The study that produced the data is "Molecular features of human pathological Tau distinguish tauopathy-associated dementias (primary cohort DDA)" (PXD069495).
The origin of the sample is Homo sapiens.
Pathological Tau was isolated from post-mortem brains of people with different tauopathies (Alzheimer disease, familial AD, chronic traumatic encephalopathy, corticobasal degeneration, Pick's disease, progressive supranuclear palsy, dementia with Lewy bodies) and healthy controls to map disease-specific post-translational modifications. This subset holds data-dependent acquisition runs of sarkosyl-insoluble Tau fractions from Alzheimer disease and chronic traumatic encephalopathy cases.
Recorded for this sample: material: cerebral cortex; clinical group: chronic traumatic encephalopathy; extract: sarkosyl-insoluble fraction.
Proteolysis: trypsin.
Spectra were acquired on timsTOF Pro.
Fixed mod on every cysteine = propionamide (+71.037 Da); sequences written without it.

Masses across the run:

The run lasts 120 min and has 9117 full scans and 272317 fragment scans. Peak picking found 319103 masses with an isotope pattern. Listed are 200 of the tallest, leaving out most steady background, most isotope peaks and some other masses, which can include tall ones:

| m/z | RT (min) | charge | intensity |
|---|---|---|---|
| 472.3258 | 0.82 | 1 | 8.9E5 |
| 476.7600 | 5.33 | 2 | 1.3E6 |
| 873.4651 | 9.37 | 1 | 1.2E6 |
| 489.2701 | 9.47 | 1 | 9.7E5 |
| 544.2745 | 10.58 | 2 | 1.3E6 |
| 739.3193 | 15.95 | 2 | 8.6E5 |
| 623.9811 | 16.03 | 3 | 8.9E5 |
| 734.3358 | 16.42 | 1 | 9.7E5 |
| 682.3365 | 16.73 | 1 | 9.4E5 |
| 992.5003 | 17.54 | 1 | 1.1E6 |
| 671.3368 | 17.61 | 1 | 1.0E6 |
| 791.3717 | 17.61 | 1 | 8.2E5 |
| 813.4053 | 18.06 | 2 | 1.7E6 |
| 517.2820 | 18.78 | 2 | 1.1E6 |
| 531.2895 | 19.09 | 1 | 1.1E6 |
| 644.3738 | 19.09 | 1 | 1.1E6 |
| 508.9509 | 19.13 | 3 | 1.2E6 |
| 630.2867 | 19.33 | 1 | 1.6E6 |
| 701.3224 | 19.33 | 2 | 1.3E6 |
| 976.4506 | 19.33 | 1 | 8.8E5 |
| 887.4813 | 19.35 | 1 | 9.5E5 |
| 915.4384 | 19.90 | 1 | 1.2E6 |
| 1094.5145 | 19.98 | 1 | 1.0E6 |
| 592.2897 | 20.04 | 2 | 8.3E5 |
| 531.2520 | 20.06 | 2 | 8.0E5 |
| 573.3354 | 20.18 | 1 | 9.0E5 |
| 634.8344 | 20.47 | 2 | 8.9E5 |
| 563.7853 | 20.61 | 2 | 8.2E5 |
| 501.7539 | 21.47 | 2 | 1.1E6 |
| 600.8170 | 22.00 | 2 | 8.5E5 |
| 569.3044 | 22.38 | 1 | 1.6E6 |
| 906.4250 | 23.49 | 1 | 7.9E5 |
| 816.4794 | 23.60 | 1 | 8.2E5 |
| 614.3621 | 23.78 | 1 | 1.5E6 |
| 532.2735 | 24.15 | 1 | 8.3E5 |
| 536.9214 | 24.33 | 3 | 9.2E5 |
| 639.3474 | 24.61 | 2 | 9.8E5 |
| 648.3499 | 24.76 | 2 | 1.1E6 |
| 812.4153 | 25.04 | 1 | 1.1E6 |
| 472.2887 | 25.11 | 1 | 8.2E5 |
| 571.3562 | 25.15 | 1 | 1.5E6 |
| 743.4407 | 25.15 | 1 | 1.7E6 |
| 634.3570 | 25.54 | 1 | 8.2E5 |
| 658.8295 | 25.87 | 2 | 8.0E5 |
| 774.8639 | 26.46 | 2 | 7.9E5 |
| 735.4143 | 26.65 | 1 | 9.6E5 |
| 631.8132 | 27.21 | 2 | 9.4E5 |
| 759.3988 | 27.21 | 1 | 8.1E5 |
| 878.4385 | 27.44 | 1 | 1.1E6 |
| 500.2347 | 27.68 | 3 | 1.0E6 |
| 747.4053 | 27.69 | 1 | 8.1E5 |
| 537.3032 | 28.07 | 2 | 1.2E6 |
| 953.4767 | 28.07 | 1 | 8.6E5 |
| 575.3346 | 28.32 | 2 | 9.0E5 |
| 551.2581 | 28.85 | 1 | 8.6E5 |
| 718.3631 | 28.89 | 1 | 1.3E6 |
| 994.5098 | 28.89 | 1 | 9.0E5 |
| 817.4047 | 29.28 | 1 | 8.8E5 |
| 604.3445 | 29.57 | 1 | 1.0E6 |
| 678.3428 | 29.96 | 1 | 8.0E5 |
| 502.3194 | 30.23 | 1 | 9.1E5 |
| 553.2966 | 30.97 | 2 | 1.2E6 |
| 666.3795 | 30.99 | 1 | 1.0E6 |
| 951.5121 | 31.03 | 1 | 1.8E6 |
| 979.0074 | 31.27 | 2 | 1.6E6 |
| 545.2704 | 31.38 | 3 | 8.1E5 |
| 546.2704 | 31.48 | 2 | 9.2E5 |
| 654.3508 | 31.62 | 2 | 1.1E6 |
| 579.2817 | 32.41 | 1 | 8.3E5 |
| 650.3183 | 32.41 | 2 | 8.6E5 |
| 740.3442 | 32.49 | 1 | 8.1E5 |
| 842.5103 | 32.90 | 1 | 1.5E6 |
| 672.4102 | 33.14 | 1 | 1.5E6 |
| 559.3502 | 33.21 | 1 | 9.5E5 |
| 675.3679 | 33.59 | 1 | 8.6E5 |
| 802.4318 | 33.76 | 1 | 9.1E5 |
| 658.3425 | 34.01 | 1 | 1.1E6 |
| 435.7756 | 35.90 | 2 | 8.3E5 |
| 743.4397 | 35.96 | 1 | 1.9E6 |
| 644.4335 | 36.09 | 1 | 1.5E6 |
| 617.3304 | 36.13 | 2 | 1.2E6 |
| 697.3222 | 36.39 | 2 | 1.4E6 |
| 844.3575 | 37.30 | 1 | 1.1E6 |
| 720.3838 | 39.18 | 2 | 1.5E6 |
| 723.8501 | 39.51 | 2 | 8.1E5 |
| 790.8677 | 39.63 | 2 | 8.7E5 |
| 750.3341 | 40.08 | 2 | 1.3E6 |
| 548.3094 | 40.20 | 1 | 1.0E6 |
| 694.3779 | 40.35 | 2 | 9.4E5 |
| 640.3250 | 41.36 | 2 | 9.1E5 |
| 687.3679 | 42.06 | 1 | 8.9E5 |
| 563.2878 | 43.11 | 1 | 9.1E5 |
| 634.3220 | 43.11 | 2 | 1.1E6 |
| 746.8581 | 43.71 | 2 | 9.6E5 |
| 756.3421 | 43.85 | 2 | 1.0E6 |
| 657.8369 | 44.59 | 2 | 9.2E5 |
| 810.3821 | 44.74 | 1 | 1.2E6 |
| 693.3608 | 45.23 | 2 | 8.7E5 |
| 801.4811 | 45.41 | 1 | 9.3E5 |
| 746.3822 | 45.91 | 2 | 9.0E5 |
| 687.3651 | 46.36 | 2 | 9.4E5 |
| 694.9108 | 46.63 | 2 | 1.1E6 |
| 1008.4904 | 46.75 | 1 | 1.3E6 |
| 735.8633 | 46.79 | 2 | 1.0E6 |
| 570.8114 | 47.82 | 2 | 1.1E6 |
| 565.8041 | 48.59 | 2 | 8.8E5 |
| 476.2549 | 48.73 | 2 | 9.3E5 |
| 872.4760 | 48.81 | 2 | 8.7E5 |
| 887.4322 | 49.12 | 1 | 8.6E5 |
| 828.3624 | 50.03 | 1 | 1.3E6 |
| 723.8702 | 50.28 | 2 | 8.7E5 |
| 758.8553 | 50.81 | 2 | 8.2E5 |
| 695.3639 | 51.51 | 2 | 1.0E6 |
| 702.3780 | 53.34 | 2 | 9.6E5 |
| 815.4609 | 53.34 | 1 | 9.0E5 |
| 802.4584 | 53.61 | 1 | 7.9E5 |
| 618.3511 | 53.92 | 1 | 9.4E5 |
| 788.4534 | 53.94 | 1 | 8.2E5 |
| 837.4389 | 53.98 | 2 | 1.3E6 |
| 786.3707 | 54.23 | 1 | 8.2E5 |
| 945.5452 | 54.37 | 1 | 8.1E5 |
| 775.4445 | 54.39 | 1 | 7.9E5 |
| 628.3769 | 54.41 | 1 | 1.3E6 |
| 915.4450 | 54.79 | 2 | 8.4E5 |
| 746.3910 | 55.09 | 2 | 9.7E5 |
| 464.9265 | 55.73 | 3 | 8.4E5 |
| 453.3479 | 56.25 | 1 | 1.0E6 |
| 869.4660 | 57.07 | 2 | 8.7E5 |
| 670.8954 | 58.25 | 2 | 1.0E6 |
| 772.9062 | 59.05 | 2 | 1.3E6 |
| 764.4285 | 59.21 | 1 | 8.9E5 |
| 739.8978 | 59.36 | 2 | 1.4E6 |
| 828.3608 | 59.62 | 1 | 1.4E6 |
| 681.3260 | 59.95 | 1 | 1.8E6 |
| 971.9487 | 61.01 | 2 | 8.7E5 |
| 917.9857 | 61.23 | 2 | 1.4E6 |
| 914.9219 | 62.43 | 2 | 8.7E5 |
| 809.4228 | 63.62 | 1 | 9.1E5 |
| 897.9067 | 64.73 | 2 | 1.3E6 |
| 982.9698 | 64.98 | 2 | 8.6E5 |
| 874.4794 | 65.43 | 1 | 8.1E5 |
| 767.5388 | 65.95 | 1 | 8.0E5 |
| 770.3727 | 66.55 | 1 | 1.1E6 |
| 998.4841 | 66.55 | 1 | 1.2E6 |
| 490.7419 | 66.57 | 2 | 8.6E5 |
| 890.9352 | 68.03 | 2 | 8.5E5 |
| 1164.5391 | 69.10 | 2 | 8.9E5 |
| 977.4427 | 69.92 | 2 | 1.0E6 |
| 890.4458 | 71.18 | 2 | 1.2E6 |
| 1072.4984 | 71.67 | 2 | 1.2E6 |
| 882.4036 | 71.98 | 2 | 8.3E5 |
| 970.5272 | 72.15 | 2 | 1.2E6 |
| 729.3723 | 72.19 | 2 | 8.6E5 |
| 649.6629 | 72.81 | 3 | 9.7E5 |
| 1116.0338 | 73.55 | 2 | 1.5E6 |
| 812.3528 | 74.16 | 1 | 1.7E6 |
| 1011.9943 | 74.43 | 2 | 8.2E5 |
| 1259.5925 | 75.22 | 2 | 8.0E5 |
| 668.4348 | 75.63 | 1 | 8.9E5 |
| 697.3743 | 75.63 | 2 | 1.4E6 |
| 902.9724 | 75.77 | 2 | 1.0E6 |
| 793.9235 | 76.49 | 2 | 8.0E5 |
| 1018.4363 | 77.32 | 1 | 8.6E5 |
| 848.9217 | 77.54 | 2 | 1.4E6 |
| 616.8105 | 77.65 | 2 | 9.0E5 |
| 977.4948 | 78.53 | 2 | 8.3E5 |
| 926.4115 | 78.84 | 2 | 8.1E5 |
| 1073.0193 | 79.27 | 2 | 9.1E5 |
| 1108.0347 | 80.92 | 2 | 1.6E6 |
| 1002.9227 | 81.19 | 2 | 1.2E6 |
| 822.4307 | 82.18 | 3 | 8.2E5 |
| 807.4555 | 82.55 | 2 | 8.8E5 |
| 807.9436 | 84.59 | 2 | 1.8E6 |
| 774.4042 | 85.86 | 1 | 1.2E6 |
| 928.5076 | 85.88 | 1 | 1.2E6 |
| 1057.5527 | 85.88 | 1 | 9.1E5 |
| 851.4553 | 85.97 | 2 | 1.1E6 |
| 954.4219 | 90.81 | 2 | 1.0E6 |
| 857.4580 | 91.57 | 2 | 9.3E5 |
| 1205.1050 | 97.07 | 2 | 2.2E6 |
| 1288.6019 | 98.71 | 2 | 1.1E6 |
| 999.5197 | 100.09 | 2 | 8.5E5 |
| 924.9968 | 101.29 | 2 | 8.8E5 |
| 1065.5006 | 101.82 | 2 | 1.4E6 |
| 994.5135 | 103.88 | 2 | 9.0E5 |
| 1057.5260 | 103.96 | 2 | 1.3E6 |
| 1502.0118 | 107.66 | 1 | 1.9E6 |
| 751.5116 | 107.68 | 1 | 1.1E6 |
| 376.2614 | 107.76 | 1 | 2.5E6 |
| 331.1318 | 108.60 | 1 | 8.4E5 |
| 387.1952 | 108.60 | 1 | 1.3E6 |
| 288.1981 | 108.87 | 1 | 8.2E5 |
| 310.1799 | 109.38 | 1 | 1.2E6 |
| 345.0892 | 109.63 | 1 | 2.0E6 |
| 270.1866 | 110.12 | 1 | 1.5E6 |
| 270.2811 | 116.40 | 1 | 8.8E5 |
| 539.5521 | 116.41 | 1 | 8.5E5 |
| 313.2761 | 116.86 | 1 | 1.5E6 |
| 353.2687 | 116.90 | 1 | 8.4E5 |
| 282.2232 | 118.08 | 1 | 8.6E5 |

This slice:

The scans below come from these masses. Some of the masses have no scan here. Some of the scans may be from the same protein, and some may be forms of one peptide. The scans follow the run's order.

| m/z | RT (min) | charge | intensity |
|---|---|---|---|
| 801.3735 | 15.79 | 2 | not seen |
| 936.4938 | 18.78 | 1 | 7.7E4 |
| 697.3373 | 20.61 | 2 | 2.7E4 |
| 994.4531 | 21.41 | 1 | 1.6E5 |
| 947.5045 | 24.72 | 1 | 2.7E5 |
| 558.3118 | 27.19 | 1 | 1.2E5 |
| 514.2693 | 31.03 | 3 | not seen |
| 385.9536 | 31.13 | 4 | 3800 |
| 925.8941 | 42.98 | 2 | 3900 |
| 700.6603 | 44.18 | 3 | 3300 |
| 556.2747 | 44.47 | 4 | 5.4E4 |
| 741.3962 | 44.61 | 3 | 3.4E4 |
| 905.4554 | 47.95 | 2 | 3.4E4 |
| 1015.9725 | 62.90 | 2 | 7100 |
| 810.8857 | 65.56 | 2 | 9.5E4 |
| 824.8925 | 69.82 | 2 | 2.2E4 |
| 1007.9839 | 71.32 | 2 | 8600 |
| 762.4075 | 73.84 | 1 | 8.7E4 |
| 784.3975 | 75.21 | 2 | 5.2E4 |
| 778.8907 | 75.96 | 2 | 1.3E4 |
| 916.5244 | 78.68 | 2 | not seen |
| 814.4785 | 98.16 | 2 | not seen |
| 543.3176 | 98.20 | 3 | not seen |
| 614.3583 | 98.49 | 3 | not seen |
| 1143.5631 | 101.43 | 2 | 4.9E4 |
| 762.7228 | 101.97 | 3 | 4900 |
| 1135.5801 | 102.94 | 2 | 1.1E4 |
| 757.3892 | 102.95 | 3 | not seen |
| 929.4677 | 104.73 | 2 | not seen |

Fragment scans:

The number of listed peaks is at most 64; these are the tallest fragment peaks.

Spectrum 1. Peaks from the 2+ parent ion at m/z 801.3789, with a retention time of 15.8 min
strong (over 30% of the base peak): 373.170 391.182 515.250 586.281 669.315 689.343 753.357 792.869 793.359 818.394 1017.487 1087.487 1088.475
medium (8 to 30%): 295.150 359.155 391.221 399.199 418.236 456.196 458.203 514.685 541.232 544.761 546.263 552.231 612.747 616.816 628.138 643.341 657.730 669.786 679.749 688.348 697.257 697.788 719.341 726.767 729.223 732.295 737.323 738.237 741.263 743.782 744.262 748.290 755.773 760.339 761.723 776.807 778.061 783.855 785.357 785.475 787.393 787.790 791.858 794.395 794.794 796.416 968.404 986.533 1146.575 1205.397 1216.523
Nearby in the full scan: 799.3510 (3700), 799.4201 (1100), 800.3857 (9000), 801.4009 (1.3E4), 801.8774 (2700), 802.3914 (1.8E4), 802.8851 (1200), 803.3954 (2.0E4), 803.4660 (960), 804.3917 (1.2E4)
Fragment ions: 391.18 is y(3), 689.34 is y(6), 818.39 is y(7), 1087.49 is y(10), 1216.52 is y(11), 737.32 is y(14)^2, 515.25 is b(5), 669.32 is b(7), 373.17 is y(3)-H2O, 458.20 is y(8)-H2O^2, 541.23 is b(11)-NH3^2, 792.87 is p-NH3^2
Possible identities:
1) KAEGEPGDEGQLEDK: 0.98
Protein: Transcription elongation factor A protein-like 6 (TCEAL6, Q6IPX3)

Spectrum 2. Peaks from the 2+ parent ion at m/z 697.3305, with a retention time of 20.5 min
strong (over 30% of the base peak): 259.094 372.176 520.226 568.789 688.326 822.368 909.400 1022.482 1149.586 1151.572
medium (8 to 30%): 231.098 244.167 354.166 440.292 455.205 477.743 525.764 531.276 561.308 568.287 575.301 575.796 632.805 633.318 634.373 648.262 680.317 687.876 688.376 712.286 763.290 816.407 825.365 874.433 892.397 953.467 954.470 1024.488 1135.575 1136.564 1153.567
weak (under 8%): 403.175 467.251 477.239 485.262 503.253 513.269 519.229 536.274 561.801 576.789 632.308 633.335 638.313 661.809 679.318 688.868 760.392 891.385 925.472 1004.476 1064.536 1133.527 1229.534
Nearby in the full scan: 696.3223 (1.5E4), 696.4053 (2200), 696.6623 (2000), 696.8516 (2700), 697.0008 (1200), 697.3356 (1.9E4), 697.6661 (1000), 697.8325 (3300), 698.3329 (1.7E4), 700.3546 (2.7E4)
Fragment ions: 520.23 is y(4), 822.37 is y(6), 909.40 is y(7), 455.21 is y(7)^2, 1022.48 is y(8), 1135.58 is y(9), 568.29 is y(9)^2, 632.81 is y(10)^2, 259.09 is b(2), 372.18 is b(3), 485.26 is b(4), 874.43 is b(7), 403.18 is y(6)-NH3^2, 891.39 is y(7)-H2O, 1004.48 is y(8)-H2O, 354.17 is b(3)-H2O, 467.25 is b(4)-H2O, 1229.53 is b(10)-H2O, 231.10 is a(2), 688.33 is p-H2O^2, 568.79 is y(9)^2 M+1
Possible identities:
1) EELLSCKEEDK: 0.99
Protein: Protein FAM171A1 (FAM171A1, Q5VUB5)
Likely interfering peptide: KISSDLDGHPVPK (2+, m/z 696.88): 244.17 is y(2), 531.28 is b(5), 816.41 is b(8), 953.47 is b(9), 1064.54 is y(10), 1149.59 is b(11), 1151.57 is y(11)

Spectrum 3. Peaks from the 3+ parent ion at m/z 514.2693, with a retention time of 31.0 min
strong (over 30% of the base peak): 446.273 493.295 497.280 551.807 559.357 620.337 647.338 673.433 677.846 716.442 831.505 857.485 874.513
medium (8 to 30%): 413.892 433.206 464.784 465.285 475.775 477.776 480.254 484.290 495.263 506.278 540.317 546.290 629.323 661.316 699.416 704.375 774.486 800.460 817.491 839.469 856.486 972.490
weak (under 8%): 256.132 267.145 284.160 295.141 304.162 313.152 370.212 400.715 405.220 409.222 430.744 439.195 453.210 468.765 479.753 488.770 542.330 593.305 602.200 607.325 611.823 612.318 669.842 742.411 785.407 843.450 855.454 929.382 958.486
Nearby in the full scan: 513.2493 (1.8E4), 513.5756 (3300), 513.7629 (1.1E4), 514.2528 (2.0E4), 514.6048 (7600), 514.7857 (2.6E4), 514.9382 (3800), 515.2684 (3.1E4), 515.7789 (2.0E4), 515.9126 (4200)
Fragment ions: 506.28 is y(4), 607.33 is y(5), 304.16 is y(5)^2, 704.38 is y(6), 430.74 is y(7)^2, 495.26 is y(8)^2, 551.81 is y(9)^2, 620.34 is y(10)^2, 413.89 is y(10)^3, 677.85 is y(11)^2, 439.20 is b(4), 843.45 is y(7)-NH3, 972.49 is y(8)-NH3, 611.82 is y(10)-NH3^2, 433.21 is internal PTSF
Possible identities:
1) SVDHLERPTSFPR: 0.99
Protein: Protein FAM171A1 (FAM171A1, Q5VUB5)

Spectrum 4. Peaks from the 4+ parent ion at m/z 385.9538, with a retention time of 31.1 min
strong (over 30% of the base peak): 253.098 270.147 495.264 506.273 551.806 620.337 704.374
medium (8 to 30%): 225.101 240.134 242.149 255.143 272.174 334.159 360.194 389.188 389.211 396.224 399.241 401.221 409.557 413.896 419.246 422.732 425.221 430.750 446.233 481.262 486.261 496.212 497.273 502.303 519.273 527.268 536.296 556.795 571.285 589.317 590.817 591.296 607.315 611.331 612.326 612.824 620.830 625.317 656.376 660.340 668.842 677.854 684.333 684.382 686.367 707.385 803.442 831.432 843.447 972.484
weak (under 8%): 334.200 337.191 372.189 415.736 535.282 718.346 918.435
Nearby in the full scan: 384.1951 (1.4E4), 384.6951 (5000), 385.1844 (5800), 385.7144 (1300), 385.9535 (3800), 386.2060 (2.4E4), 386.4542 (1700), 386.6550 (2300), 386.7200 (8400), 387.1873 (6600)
The same neutral mass as scan 3, in a different charge state and at about the same time. The peaks in common include scan 3's y(4), y(5), y(6), y(8)^2, y(9)^2, y(10)^2, y(10)^3 and y(11)^2.
Fragment ions: 272.17 is y(2), 419.25 is y(3), 506.27 is y(4), 607.32 is y(5), 704.37 is y(6), 495.26 is y(8)^2, 551.81 is y(9)^2, 620.34 is y(10)^2, 413.90 is y(10)^3, 677.85 is y(11)^2, 255.14 is y(2)-NH3, 589.32 is y(5)-H2O, 686.37 is y(6)-H2O, 843.45 is y(7)-NH3, 972.48 is y(8)-NH3, 486.26 is y(8)-H2O^2, 611.33 is y(10)-H2O^2, 668.84 is y(11)-H2O^2, 536.30 is internal HLER
Possible identities:
1) SVDHLERPTSFPR: 0.99
Protein: Protein FAM171A1 (FAM171A1, Q5VUB5)

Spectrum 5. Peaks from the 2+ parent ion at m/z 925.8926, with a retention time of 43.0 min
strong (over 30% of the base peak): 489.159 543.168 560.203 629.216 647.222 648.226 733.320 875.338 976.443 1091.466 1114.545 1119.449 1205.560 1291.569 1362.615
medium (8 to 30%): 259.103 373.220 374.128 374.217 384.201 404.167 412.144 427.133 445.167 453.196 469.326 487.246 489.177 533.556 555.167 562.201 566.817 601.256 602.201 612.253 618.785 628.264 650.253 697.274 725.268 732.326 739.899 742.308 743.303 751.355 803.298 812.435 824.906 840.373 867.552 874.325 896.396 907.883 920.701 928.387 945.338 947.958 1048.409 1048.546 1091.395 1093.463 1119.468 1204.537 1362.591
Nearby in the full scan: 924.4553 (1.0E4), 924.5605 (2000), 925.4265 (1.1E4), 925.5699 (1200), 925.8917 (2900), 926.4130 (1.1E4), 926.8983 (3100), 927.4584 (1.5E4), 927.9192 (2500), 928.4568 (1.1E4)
Fragment ions: 487.25 is y(4), 733.32 is y(6), 976.44 is y(9), 1091.47 is y(10), 1204.54 is y(11), 1291.57 is y(12), 1362.62 is y(13), 374.13 is b(4), 489.16 is b(5), 560.20 is b(6), 647.22 is b(7), 875.34 is b(9), 601.26 is y(5)-NH3, 543.17 is b(6)-NH3, 629.22 is b(7)-H2O, 742.31 is b(8)-H2O, 945.34 is b(10)-NH3, 259.10 is internal GSN
Possible identities:
1) N[+0.9840]GSNDASLDSGVDMNEPK: 0.60
2) NGSN[+0.9840]DASLDSGVDMNEPK: 0.30
The doubt is over which residue is modified.
Protein: Protein FAM171A1 (FAM171A1, Q5VUB5)

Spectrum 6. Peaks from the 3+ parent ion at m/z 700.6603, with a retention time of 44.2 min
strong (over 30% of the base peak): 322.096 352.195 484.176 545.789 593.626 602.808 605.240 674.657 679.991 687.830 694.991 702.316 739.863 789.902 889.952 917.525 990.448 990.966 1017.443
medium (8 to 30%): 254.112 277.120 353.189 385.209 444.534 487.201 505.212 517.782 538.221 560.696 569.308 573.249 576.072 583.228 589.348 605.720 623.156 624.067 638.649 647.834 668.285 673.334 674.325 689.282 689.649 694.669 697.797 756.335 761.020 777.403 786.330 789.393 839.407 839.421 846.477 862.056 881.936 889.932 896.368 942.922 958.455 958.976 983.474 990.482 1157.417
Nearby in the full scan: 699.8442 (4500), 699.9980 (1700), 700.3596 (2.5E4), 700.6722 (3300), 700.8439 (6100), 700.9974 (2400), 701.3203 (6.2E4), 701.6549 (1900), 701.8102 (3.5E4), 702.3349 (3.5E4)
Fragment ions: 917.53 is y(7), 602.81 is y(10)^2, 839.42 is y(14)^2, 889.93 is y(15)^2, 896.37 is b(7), 605.24 is b(5)-H2O, 694.99 is p-NH3^3
Possible identities:
1) CM[+15.9949]TTVSWDGDKLQCVQK: 0.90
Protein: Retinol-binding protein 1 (RBP1, P09455)

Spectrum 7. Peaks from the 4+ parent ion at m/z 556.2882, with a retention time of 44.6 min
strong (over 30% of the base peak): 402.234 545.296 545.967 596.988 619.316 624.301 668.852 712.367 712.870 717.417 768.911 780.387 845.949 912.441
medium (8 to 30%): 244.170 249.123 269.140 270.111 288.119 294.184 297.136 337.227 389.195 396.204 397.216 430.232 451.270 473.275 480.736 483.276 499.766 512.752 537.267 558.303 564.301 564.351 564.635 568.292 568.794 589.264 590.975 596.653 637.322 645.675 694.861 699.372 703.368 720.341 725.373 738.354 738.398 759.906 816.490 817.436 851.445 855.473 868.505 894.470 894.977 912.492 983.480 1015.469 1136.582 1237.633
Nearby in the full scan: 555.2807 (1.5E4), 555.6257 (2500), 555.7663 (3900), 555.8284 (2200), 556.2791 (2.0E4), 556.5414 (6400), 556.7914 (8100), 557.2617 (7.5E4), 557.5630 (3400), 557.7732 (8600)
Fragment ions: 402.23 is y(4), 473.28 is y(5), 699.37 is y(7), 855.47 is y(8), 912.49 is y(9), 1136.58 is y(11), 568.79 is y(11)^2, 1237.63 is y(12), 619.32 is y(12)^2, 668.85 is y(13)^2, 712.37 is y(14)^2, 768.91 is y(15)^2, 817.44 is y(16)^2, 545.30 is y(16)^3, 845.95 is y(17)^2, 564.30 is y(17)^3, 894.47 is y(18)^2, 596.65 is y(18)^3, 645.68 is y(19)^3, 288.12 is b(3), 589.26 is b(6), 703.37 is y(14)-H2O^2, 759.91 is y(15)-H2O^2, 270.11 is b(3)-H2O, 564.64 is y(17)^3 M+1, 596.99 is y(18)^3 M+1, 712.87 is y(14)^2 M+1, 894.98 is y(18)^2 M+1
Possible identities:
1) ASEFPGPLSVTSHGRPEAPGTK: 0.99
Protein: Protein FAM171A1 (FAM171A1, Q5VUB5)

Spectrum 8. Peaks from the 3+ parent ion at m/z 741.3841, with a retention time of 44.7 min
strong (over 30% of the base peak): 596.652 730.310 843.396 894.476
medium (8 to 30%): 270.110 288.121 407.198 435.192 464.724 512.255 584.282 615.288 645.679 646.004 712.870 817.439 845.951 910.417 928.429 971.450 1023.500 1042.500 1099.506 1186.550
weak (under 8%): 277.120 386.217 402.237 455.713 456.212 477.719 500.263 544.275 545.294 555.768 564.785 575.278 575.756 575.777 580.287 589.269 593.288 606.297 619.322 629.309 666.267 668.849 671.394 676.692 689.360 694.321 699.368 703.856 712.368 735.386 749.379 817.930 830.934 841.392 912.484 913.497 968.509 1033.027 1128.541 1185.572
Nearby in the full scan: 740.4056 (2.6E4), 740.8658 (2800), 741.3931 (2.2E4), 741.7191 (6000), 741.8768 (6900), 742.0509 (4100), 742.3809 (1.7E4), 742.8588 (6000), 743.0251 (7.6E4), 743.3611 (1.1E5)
The same neutral mass as scan 7, in a different charge state and at about the same time. The peaks in common include scan 7's y(9), y(12)^2, y(13)^2, y(14)^2, y(16)^2, y(17)^2, y(18)^2 and y(19)^3.
Fragment ions: 402.24 is y(4), 699.37 is y(7), 912.48 is y(9), 619.32 is y(12)^2, 668.85 is y(13)^2, 712.37 is y(14)^2, 817.44 is y(16)^2, 845.95 is y(17)^2, 894.48 is y(18)^2, 645.68 is y(19)^3, 288.12 is b(3), 435.19 is b(4), 589.27 is b(6), 703.86 is y(14)-NH3^2, 270.11 is b(3)-H2O, 735.39 is p-H2O^3
Possible identities:
1) ASEFPGPLSVTSHGRPEAPGTK: 0.90
Protein: Protein FAM171A1 (FAM171A1, Q5VUB5)

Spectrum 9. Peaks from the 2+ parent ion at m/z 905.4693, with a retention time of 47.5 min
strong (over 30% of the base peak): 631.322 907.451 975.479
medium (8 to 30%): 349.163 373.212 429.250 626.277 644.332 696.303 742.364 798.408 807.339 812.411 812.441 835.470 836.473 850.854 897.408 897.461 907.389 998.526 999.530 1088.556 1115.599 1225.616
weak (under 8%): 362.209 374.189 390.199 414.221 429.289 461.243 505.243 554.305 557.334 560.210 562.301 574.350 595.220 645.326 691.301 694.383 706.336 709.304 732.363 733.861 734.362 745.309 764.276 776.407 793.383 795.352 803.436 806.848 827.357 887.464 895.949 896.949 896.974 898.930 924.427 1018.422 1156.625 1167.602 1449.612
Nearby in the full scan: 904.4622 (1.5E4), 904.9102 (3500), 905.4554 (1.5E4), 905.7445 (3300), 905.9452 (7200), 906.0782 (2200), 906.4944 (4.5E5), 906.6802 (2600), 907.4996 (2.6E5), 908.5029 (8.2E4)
Fragment ions: 373.21 is y(3), 644.33 is y(6), 812.41 is y(8), 975.48 is y(9), 1088.56 is y(10), 1225.62 is y(11), 798.41 is y(14)^2, 835.47 is b(7), 998.53 is b(8), 896.95 is p-NH3^2, 999.53 is b(8) M+1
Possible identities:
1) LTIQEHLYPAPSSPEK: 0.90
Protein: Protein FAM171A1 (FAM171A1, Q5VUB5)

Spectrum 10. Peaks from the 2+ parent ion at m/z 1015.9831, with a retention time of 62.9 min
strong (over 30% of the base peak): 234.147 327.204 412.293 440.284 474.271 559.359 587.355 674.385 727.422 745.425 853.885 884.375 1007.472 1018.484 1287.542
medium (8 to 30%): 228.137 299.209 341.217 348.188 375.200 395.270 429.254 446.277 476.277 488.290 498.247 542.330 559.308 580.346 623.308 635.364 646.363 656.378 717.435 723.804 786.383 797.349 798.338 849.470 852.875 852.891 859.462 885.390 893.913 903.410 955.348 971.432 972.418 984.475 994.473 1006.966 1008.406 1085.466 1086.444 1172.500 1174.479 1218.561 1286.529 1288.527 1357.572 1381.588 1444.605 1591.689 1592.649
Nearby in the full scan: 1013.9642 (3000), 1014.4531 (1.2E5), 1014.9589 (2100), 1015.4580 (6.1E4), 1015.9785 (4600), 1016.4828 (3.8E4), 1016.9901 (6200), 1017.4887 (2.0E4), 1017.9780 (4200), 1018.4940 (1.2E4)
Fragment ions: 234.15 is y(2), 476.28 is y(4), 623.31 is y(5), 797.35 is y(6), 884.38 is y(7), 971.43 is y(8), 1085.47 is y(9), 1172.50 is y(10), 1286.53 is y(11), 1357.57 is y(12), 1444.61 is y(13), 1591.69 is y(14), 852.88 is y(15)^2, 228.14 is b(3), 327.20 is b(4), 440.28 is b(5), 587.36 is b(6), 674.39 is b(7), 745.43 is b(8), 859.46 is b(9), 559.31 is y(5)-CH4SO, 893.91 is y(16)-NH3^2, 656.38 is b(7)-H2O, 727.42 is b(8)-H2O, 299.21 is a(4), 412.29 is a(5), 559.36 is a(6), 717.44 is a(8), 1006.97 is p-H2O^2, 1007.47 is p-NH3^2
Possible identities:
1) GGLVLFSANSNSSCM[+15.9949]ELSK: 0.99
Protein: Phosphoribosyl pyrophosphate synthase-associated protein 2 (PRPSAP2, O60256)

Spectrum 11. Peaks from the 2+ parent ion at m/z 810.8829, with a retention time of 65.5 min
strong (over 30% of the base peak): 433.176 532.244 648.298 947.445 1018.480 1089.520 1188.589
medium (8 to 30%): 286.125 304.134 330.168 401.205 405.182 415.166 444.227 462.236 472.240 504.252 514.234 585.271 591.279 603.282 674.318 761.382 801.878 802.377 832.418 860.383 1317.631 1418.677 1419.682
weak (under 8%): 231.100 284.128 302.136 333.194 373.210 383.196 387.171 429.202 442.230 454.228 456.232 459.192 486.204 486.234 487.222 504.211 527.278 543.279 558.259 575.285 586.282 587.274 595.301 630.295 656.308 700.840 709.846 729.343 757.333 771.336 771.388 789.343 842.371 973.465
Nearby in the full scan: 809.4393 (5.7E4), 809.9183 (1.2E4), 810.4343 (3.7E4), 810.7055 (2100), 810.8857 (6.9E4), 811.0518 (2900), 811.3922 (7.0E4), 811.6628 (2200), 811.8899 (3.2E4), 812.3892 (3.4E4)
Fragment ions: 333.19 is y(2), 462.24 is y(3), 591.28 is y(4), 648.30 is y(5), 761.38 is y(6), 832.42 is y(7), 947.45 is y(8), 1018.48 is y(9), 1089.52 is y(10), 1188.59 is y(11), 1317.63 is y(12), 1418.68 is y(13), 709.85 is y(13)^2, 304.13 is b(3), 433.18 is b(4), 532.24 is b(5), 603.28 is b(6), 674.32 is b(7), 789.34 is b(8), 860.38 is b(9), 973.47 is b(10), 444.23 is y(3)-H2O, 586.28 is y(11)-NH3^2, 700.84 is y(13)-H2O^2, 286.13 is b(3)-H2O, 415.17 is b(4)-H2O, 514.23 is b(5)-H2O, 585.27 is b(6)-H2O, 656.31 is b(7)-H2O, 771.34 is b(8)-H2O, 842.37 is b(9)-H2O, 405.18 is a(4), 504.25 is a(5), 575.29 is a(6), 801.88 is p-H2O^2, 802.38 is p-NH3^2, 231.10 is internal TE, 302.14 is internal ATE, 330.17 is internal TEV, 401.21 is internal ATEV, 1419.68 is y(13) M+1
Possible identities:
1) MATEVAADALGEEWK: 0.99
Protein: Small ribosomal subunit protein eS6 (RPS6, P62753)

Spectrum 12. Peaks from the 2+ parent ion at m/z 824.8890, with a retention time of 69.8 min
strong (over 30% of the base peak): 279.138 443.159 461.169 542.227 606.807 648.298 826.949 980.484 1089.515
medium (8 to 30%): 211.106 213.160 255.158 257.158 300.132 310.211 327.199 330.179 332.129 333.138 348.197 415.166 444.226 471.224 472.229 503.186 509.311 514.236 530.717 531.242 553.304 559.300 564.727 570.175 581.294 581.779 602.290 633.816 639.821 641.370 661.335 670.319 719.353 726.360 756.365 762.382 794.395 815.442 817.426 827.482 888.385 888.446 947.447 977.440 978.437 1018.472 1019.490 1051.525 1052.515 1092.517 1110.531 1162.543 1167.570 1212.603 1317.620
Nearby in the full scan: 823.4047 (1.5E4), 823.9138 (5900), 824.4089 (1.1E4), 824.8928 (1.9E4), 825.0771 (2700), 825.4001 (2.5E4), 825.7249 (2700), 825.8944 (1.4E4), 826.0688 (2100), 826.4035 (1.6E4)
Compared with scan 11, the neutral mass is about 28.01 Da heavier. Shared peaks include scan 11's y(5), y(8), y(9), y(10) and y(12). Shifted by that mass: that scan's b(9) to 888.39.
Fragment ions: 648.30 is y(5), 947.45 is y(8), 1018.47 is y(9), 1089.52 is y(10), 1317.62 is y(12), 332.13 is b(3), 461.17 is b(4), 888.39 is b(9), 444.23 is y(3)-H2O, 443.16 is b(4)-H2O, 542.23 is b(5)-H2O
Possible identities:
1) [+27.9949]-MATEVAADALGEEWK: 0.80
2) MAT[+27.9949]EVAADALGEEWK: 0.05
The doubt is over which residue is modified.
Protein: Small ribosomal subunit protein eS6 (RPS6, P62753)

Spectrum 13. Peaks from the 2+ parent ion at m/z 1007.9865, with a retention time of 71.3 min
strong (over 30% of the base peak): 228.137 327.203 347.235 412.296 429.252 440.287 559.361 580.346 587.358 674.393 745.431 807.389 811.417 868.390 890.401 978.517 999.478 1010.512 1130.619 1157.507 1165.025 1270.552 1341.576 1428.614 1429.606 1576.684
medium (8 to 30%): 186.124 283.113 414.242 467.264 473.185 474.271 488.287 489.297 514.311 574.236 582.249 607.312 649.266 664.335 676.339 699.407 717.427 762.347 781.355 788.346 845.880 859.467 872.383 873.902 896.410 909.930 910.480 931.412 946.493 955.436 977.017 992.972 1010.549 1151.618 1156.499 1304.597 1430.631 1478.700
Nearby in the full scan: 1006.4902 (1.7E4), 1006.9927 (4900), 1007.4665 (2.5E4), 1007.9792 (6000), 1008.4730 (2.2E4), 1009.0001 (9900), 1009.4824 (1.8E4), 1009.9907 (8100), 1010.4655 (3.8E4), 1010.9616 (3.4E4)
Relative to scan 10, this peptide measures about 15.99 Da lighter. The peaks in common include that scan's b(3), b(4), b(5), b(6), b(7), b(8) and b(9). Shifted by that mass: scan 10's y(5) to 607.31, y(6) to 781.36, y(7) to 868.39, y(8) to 955.44, y(10) to 1156.50.
Fragment ions: 347.24 is y(3), 607.31 is y(5), 781.36 is y(6), 868.39 is y(7), 955.44 is y(8), 1156.50 is y(10), 1270.55 is y(11), 1341.58 is y(12), 1428.61 is y(13), 788.35 is y(14)^2, 228.14 is b(3), 327.20 is b(4), 440.29 is b(5), 587.36 is b(6), 674.39 is b(7), 745.43 is b(8), 859.47 is b(9), 946.49 is b(10), 412.30 is a(5), 559.36 is a(6), 717.43 is a(8), 999.48 is p-NH3^2, 1157.51 is y(10) M+1, 1429.61 is y(13) M+1
Possible identities:
1) GGLVLFSANSNSSCMELSK: 0.99
Protein: Phosphoribosyl pyrophosphate synthase-associated protein 2 (PRPSAP2, O60256)

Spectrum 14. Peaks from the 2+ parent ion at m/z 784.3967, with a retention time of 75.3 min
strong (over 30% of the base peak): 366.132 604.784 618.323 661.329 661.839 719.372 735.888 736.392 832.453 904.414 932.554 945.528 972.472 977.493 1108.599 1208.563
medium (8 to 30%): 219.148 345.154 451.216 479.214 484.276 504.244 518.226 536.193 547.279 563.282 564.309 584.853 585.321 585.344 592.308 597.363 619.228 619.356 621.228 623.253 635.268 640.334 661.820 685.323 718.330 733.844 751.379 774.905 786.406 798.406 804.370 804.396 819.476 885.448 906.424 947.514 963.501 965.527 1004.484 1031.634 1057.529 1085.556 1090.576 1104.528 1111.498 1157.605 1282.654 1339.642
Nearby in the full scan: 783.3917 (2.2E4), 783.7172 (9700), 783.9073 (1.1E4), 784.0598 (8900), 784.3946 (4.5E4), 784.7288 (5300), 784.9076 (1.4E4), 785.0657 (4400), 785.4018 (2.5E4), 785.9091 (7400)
Fragment ions: 618.32 is y(5), 719.37 is y(6), 832.45 is y(7), 945.53 is y(8), 1108.60 is y(9), 1282.65 is y(10), 623.25 is b(5), 1090.58 is y(9)-H2O, 718.33 is b(6)-H2O
Possible identities:
1) GDLCYLLTSQIDR: 0.99
Protein: Guanine nucleotide exchange protein SMCR8 (SMCR8, Q8TEV9)
Likely interfering peptide: NISFTVWDVGGQDK (2+, m/z 783.38): 504.24 is y(5), 563.28 is b(5), 904.41 is y(8), 1104.53 is y(10)

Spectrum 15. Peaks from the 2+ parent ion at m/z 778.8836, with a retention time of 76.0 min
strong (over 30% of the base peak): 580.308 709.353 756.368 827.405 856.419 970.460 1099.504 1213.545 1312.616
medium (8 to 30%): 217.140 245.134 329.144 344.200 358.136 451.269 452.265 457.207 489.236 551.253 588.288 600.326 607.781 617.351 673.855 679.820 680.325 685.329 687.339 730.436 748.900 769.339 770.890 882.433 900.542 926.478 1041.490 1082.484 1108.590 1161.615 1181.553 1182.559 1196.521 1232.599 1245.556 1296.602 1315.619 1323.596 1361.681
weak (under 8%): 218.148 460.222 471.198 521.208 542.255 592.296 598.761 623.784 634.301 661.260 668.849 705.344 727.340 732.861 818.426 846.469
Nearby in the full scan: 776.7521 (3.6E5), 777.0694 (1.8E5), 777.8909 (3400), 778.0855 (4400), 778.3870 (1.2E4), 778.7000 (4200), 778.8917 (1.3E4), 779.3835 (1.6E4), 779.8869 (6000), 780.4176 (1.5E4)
Fragment ions: 451.27 is y(3), 580.31 is y(4), 709.35 is y(5), 856.42 is y(6), 970.46 is y(7), 1099.50 is y(8), 1213.55 is y(9), 1312.62 is y(10), 245.13 is b(2), 344.20 is b(3), 1082.48 is y(8)-NH3, 1196.52 is y(9)-NH3, 598.76 is y(9)-NH3^2, 358.14 is internal NEN, 457.21 is internal VNEN
Possible identities:
1) MLVNENFEEYLR: 0.99
Protein: Retinol-binding protein 1 (RBP1, P09455)
Likely interfering peptide: VVIGM[+15.9949]DVAASEFFR (2+, m/z 778.89): 685.33 is y(5), 756.37 is y(6), 827.41 is y(7), 926.48 is y(8), 1245.56 is y(11)

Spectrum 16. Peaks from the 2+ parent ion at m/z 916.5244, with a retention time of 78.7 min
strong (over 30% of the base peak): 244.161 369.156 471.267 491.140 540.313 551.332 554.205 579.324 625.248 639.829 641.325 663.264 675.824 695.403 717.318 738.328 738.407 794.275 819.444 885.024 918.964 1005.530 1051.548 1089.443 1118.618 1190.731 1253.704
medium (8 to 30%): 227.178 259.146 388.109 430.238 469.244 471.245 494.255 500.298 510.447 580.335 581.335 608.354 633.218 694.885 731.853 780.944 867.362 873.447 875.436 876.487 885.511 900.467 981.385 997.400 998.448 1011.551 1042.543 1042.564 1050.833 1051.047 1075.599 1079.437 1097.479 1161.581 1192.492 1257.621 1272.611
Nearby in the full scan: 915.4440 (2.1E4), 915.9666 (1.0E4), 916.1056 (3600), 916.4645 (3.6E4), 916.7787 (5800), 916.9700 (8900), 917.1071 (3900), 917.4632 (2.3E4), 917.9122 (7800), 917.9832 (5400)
Fragment ions: 244.16 is y(2), 1253.70 is y(11), 579.32 is b(6), 876.49 is b(9), 1005.53 is b(10), 1118.62 is b(11), 738.41 is b(14)^2, 494.26 is b(10)-H2O^2
Possible identities:
1) SVAAIHPSLEIPM[+15.9949]LIPK: 0.90
Protein: Phosphoribosyl pyrophosphate synthase-associated protein 2 (PRPSAP2, O60256)

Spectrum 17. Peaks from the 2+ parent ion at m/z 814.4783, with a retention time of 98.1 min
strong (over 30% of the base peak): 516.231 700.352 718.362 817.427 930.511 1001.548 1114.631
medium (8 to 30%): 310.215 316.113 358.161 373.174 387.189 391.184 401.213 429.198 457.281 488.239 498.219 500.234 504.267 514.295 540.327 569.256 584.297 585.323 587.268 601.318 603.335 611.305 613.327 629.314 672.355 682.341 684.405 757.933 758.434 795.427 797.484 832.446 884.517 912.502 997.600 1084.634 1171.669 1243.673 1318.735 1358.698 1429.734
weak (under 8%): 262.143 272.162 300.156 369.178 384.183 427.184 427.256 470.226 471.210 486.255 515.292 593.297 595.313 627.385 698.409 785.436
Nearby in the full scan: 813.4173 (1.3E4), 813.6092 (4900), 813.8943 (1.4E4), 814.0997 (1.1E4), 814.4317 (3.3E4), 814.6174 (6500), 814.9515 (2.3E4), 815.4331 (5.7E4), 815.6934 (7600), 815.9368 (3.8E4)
Fragment ions: 401.21 is y(3), 514.30 is y(4), 627.39 is y(5), 684.41 is y(6), 797.48 is y(7), 884.52 is y(8), 997.60 is y(9), 1084.63 is y(10), 1171.67 is y(11), 1318.74 is y(12), 757.93 is y(14)^2, 310.22 is b(3), 457.28 is b(4), 1001.55 is b(10), 1114.63 is b(11), 384.18 is y(3)-NH3, 613.33 is b(6)-H2O, 758.43 is y(14)^2 M+1
Possible identities:
1) LPVFSSLSLGLLPER: 0.99
Protein: Protein FAM171A1 (FAM171A1, Q5VUB5)
Likely interfering peptide: SLADELALVDVLEDK (2+, m/z 815.43): 272.16 is b(3), 387.19 is b(4), 391.18 is y(3), 504.27 is y(4), 516.23 is b(5), 603.34 is y(5), 629.31 is b(6), 700.35 is b(7), 718.36 is y(6), 817.43 is y(7), 912.50 is b(9), 930.51 is y(8), 1243.67 is y(11), 1358.70 is y(12), 1429.73 is y(13)

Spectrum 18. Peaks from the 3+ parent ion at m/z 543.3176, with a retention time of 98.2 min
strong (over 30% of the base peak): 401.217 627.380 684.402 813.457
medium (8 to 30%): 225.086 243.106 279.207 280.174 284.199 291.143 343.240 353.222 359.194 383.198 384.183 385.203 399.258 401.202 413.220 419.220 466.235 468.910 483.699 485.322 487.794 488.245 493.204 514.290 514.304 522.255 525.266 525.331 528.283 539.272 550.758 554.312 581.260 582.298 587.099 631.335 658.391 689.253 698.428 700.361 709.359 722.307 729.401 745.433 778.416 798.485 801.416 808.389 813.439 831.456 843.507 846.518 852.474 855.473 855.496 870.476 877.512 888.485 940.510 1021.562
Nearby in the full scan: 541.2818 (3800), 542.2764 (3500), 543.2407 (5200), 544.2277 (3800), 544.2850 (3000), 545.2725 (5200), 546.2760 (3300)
The same neutral mass as scan 17, at another charge and at about the same time. Recurring here: scan 17's y(3), y(4), y(5) and y(6).
Fragment ions: 401.22 is y(3), 514.30 is y(4), 627.38 is y(5), 684.40 is y(6), 631.34 is b(6), 831.46 is b(8), 383.20 is y(3)-H2O, 384.18 is y(3)-NH3, 813.46 is b(8)-H2O
Possible identities:
1) LPVFSSLSLGLLPER: 0.90
Protein: Protein FAM171A1 (FAM171A1, Q5VUB5)

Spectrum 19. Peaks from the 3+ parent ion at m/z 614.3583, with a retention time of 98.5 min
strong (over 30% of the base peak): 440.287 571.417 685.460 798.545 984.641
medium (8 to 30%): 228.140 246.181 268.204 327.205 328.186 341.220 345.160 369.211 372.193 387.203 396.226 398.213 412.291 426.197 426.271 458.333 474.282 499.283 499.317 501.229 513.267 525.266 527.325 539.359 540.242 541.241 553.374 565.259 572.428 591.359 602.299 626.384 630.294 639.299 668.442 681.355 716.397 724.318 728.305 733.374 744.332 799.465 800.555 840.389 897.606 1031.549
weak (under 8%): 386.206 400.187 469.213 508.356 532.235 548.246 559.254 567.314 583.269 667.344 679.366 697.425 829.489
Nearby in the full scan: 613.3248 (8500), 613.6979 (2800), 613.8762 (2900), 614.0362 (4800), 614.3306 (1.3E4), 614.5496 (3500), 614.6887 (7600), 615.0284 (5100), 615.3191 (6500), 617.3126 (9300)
Fragment ions: 246.18 is y(2), 458.33 is y(4), 571.42 is y(5), 685.46 is y(6), 798.55 is y(7), 897.61 is y(8), 984.64 is y(9), 345.16 is b(3), 559.25 is b(5), 630.29 is b(6), 744.33 is b(7), 541.24 is b(5)-H2O, 840.39 is b(8)-NH3, 602.30 is a(6), 327.21 is internal VLN, 328.19 is internal IVD, 341.22 is internal LNL, 386.21 is internal ANLS, 387.20 is internal CIV, 440.29 is internal VLNL
Possible identities:
1) GCIVDANLSVLNLVIVK: 0.99
Protein: Small ribosomal subunit protein eS6 (RPS6, P62753)

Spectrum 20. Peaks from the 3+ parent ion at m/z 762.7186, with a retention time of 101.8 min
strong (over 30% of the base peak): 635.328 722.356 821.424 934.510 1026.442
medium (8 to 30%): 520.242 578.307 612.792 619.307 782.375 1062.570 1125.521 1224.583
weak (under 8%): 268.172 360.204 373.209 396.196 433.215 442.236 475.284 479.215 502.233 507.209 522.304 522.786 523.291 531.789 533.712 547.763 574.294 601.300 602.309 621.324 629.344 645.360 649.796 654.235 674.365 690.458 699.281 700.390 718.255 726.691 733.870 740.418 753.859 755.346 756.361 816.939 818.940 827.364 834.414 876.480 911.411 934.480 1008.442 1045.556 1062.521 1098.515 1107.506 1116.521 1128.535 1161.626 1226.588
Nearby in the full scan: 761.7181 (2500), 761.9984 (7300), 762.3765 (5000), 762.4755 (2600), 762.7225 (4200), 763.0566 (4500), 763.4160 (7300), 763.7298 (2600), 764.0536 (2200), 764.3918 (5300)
Fragment ions: 578.31 is y(5), 635.33 is y(6), 722.36 is y(7), 821.42 is y(8), 934.51 is y(9), 1062.57 is y(10), 531.79 is y(10)^2, 1161.63 is y(11), 834.41 is y(15)^2, 373.21 is b(4), 520.24 is b(5), 619.31 is b(6), 782.38 is b(7), 911.41 is b(8), 1026.44 is b(9), 1125.52 is b(10), 1224.58 is b(11), 1045.56 is y(10)-NH3, 522.79 is y(10)-H2O^2, 502.23 is b(5)-H2O, 601.30 is b(6)-H2O, 1008.44 is b(9)-H2O, 1107.51 is b(10)-H2O, 507.21 is internal VYED, 523.29 is y(10)-H2O^2 M+1
Possible identities:
1) SATLM[+15.9949]VYEDVVQIVSGFQGAR: 0.99
Protein: Protein FAM171A1 (FAM171A1, Q5VUB5)

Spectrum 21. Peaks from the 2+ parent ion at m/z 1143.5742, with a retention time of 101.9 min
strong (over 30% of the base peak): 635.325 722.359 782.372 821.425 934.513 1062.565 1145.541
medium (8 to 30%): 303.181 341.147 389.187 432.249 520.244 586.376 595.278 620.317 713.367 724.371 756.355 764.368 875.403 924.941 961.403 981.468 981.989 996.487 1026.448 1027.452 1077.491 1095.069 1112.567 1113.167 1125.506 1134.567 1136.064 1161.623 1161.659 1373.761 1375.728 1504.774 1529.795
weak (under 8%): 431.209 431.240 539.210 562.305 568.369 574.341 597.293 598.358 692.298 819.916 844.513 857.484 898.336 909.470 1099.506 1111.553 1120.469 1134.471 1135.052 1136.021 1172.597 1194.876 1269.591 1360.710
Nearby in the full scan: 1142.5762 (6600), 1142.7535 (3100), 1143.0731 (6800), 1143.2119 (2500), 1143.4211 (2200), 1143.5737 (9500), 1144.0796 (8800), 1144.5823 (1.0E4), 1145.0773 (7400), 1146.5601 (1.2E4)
The same neutral mass as scan 20, at another charge and at about the same time. The peaks in common include scan 20's b(9), b(10), y(6), y(7), y(8), y(9), y(10) and y(11).
Fragment ions: 303.18 is y(3), 431.24 is y(4), 635.33 is y(6), 722.36 is y(7), 821.43 is y(8), 934.51 is y(9), 1062.57 is y(10), 1161.62 is y(11), 1375.73 is y(13), 1504.77 is y(14), 520.24 is b(5), 782.37 is b(7), 1026.45 is b(9), 1125.51 is b(10), 764.37 is b(7)-H2O, 1134.57 is p-H2O^2, 1135.05 is p-NH3^2
Possible identities:
1) SATLM[+15.9949]VYEDVVQIVSGFQGAR: 0.99
Protein: Protein FAM171A1 (FAM171A1, Q5VUB5)

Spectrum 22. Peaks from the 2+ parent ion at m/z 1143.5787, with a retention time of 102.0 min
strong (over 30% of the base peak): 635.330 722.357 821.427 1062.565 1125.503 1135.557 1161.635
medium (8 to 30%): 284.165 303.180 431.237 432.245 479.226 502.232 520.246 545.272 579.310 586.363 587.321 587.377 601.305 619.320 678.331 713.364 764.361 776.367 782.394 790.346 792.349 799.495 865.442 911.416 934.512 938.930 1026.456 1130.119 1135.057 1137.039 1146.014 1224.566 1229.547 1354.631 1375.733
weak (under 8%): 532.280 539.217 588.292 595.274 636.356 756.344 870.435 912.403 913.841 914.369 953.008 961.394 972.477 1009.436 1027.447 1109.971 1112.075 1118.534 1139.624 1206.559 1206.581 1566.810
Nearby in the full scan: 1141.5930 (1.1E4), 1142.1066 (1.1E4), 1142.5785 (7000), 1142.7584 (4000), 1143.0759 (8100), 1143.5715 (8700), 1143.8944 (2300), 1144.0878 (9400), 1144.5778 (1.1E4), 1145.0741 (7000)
The same neutral mass as scan 20, at another charge and at about the same time. Shared peaks include scan 20's b(10), b(11), y(6), y(7), y(8), y(9), y(10) and y(11).
Fragment ions: 303.18 is y(3), 431.24 is y(4), 635.33 is y(6), 722.36 is y(7), 821.43 is y(8), 934.51 is y(9), 1062.57 is y(10), 1161.64 is y(11), 1375.73 is y(13), 520.25 is b(5), 619.32 is b(6), 911.42 is b(8), 1026.46 is b(9), 1125.50 is b(10), 1224.57 is b(11), 502.23 is b(5)-H2O, 601.31 is b(6)-H2O, 764.36 is b(7)-H2O, 1206.58 is b(11)-H2O, 1135.06 is p-NH3^2, 539.22 is internal M[+15.9949]VYE
Possible identities:
1) SATLM[+15.9949]VYEDVVQIVSGFQGAR: 0.99
Protein: Protein FAM171A1 (FAM171A1, Q5VUB5)

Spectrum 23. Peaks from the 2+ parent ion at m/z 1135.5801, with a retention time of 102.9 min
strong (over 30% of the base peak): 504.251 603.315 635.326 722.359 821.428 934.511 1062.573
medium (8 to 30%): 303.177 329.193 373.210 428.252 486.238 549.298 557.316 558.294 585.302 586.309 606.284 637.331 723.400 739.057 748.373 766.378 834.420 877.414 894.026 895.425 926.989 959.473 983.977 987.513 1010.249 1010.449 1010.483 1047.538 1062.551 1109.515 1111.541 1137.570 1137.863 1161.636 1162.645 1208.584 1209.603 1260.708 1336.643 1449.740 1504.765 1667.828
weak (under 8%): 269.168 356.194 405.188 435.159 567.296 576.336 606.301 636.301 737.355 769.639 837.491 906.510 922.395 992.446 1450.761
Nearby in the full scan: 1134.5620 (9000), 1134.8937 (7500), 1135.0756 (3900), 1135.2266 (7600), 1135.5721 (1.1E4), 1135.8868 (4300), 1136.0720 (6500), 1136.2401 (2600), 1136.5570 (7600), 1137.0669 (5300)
Compared with scan 21, this peptide measures about 15.99 Da lighter. Shared peaks include scan 21's y(3), y(6), y(7), y(8), y(9), y(10), y(11) and y(14). Shifted by that mass: scan 21's b(5) to 504.25, b(7) to 766.38, b(9) to 1010.45, b(10) to 1109.52.
Fragment ions: 303.18 is y(3), 635.33 is y(6), 722.36 is y(7), 821.43 is y(8), 934.51 is y(9), 1062.57 is y(10), 1161.64 is y(11), 1260.71 is y(12), 1504.77 is y(14), 1667.83 is y(15), 834.42 is y(15)^2, 373.21 is b(4), 504.25 is b(5), 603.32 is b(6), 766.38 is b(7), 895.43 is b(8), 1010.45 is b(9), 1109.52 is b(10), 1208.58 is b(11), 1336.64 is b(12), 1449.74 is b(13), 1047.54 is y(19)-H2O^2, 486.24 is b(5)-H2O, 585.30 is b(6)-H2O, 748.37 is b(7)-H2O, 877.41 is b(8)-H2O, 992.45 is b(9)-H2O, 428.25 is internal QIVS, 1162.65 is y(11) M+1
Possible identities:
1) SATLMVYEDVVQIVSGFQGAR: 0.99
Protein: Protein FAM171A1 (FAM171A1, Q5VUB5)

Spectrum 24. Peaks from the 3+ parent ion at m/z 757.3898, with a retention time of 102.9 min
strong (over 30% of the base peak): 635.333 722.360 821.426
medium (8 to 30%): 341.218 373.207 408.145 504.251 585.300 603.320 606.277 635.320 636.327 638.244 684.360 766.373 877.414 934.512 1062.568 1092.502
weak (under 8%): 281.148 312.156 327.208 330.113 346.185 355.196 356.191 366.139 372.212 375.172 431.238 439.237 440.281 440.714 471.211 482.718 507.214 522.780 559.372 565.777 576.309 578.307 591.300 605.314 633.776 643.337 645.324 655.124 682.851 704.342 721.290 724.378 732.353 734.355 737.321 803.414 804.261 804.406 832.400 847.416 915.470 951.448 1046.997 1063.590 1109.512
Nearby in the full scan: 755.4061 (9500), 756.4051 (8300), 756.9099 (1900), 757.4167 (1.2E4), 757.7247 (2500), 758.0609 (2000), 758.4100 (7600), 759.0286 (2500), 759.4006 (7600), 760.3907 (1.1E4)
Same neutral mass as scan 23, at another charge and at about the same time. The peaks in common include scan 23's b(6), b(7), b(10), y(6), y(7), y(8), y(9) and y(10).
Fragment ions: 431.24 is y(4), 578.31 is y(5), 635.32 is y(6), 722.36 is y(7), 821.43 is y(8), 934.51 is y(9), 1062.57 is y(10), 373.21 is b(4), 504.25 is b(5), 603.32 is b(6), 766.37 is b(7), 1109.51 is b(10), 704.34 is y(7)-H2O, 803.41 is y(8)-H2O, 804.41 is y(8)-NH3, 522.78 is y(10)-H2O^2, 355.20 is b(4)-H2O, 585.30 is b(6)-H2O, 877.41 is b(8)-H2O, 341.22 is internal VQI
Possible identities:
1) SATLMVYEDVVQIVSGFQGAR: 0.99
Protein: Protein FAM171A1 (FAM171A1, Q5VUB5)

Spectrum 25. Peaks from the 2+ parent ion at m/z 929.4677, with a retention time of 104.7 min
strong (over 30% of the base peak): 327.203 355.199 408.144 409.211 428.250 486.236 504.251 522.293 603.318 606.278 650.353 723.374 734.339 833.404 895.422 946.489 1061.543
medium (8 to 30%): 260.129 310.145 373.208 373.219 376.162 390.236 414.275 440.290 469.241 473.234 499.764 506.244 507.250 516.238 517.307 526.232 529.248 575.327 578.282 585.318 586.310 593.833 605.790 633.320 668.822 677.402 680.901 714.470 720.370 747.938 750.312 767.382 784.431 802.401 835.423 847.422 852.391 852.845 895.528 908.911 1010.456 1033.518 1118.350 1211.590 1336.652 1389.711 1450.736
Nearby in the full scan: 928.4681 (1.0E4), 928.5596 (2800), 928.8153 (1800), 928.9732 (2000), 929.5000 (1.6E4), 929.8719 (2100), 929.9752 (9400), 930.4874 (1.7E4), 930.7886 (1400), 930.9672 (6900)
Compared with scan 23, the neutral mass is about 412.22 Da lighter. Shared peaks include that scan's b(4), b(5), b(6), b(8), b(9) and b(12). Shifted by that mass: that scan's y(8) to 409.21 (y(4) here), y(9) to 522.29 (y(5) here), y(10) to 650.35 (y(6) here).
Fragment ions: 310.15 is y(3), 409.21 is y(4), 522.29 is y(5), 650.35 is y(6), 260.13 is b(3), 373.21 is b(4), 504.25 is b(5), 603.32 is b(6), 895.42 is b(8), 1010.46 is b(9), 1336.65 is b(12), 633.32 is y(6)-NH3, 946.49 is y(9)-NH3, 355.20 is b(4)-H2O, 486.24 is b(5)-H2O, 585.32 is b(6)-H2O, 575.33 is a(6), 327.20 is internal VVQ, 408.14 is internal YED, 428.25 is internal QIVS, 440.29 is internal VVQI
Possible identities:
1) SATLMVYEDVVQIVSGF: 0.99
Protein: Protein FAM171A1 (FAM171A1, Q5VUB5)

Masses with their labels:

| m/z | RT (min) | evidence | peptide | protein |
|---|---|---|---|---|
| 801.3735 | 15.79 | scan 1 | KAEGEPGDEGQLEDK | TCEAL6 |
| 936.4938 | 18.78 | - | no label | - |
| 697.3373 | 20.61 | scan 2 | EELLSCKEEDK | FAM171A1 |
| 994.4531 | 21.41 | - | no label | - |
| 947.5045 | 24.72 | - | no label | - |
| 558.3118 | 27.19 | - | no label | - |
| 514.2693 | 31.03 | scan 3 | SVDHLERPTSFPR | FAM171A1 |
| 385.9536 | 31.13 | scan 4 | SVDHLERPTSFPR | FAM171A1 |
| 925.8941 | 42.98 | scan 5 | N[+0.9840]GSNDASLDSGVDMNEPK (site uncertain) | FAM171A1 |
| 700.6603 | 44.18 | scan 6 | CM[+15.9949]TTVSWDGDKLQCVQK | RBP1 |
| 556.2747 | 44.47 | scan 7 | ASEFPGPLSVTSHGRPEAPGTK | FAM171A1 |
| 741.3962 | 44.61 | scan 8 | ASEFPGPLSVTSHGRPEAPGTK | FAM171A1 |
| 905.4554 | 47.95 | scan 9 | LTIQEHLYPAPSSPEK | FAM171A1 |
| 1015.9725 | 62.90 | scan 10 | GGLVLFSANSNSSCM[+15.9949]ELSK | PRPSAP2 |
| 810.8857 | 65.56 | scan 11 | MATEVAADALGEEWK | RPS6 |
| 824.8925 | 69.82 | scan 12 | [+27.9949]-MATEVAADALGEEWK (site uncertain) | RPS6 |
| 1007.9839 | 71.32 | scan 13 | GGLVLFSANSNSSCMELSK | PRPSAP2 |
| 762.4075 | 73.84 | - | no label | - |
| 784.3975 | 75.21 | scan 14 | GDLCYLLTSQIDR | SMCR8 |
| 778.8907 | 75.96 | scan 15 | MLVNENFEEYLR | RBP1 |
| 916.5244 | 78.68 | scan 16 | SVAAIHPSLEIPM[+15.9949]LIPK | PRPSAP2 |
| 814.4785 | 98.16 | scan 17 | LPVFSSLSLGLLPER | FAM171A1 |
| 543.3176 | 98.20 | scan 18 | LPVFSSLSLGLLPER | FAM171A1 |
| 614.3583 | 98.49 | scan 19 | GCIVDANLSVLNLVIVK | RPS6 |
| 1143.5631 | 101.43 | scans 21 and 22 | SATLM[+15.9949]VYEDVVQIVSGFQGAR | FAM171A1 |
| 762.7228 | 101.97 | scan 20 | SATLM[+15.9949]VYEDVVQIVSGFQGAR | FAM171A1 |
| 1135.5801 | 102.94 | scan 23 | SATLMVYEDVVQIVSGFQGAR | FAM171A1 |
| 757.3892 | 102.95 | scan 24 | SATLMVYEDVVQIVSGFQGAR | FAM171A1 |
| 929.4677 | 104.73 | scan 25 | SATLMVYEDVVQIVSGF | FAM171A1 |

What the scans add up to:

- Scans 2, 3, 4, 5, 7, 8, 9, 17, 18, 20, 21, 22, 23, 24 and 25: 8 peptides of Protein FAM171A1 (FAM171A1, Q5VUB5). These scans cover residues 107-142, 370-391, 429-439, 513-528, 544-556 and 733-750 of its 890 residues.
- Scans 6 and 15: 2 peptides of Retinol-binding protein 1 (RBP1, P09455). These scans cover residues 11-22 and 83-99 of its 135 residues.
- Scans 10, 13 and 16: 2 peptides of Phosphoribosyl pyrophosphate synthase-associated protein 2 (PRPSAP2, O60256). These scans cover residues 18-36 and 233-249 of its 369 residues.
- Scans 11, 12 and 19: 2 peptides of Small ribosomal subunit protein eS6 (RPS6, P62753). These scans cover residues 32-46 and 99-115 of its 249 residues.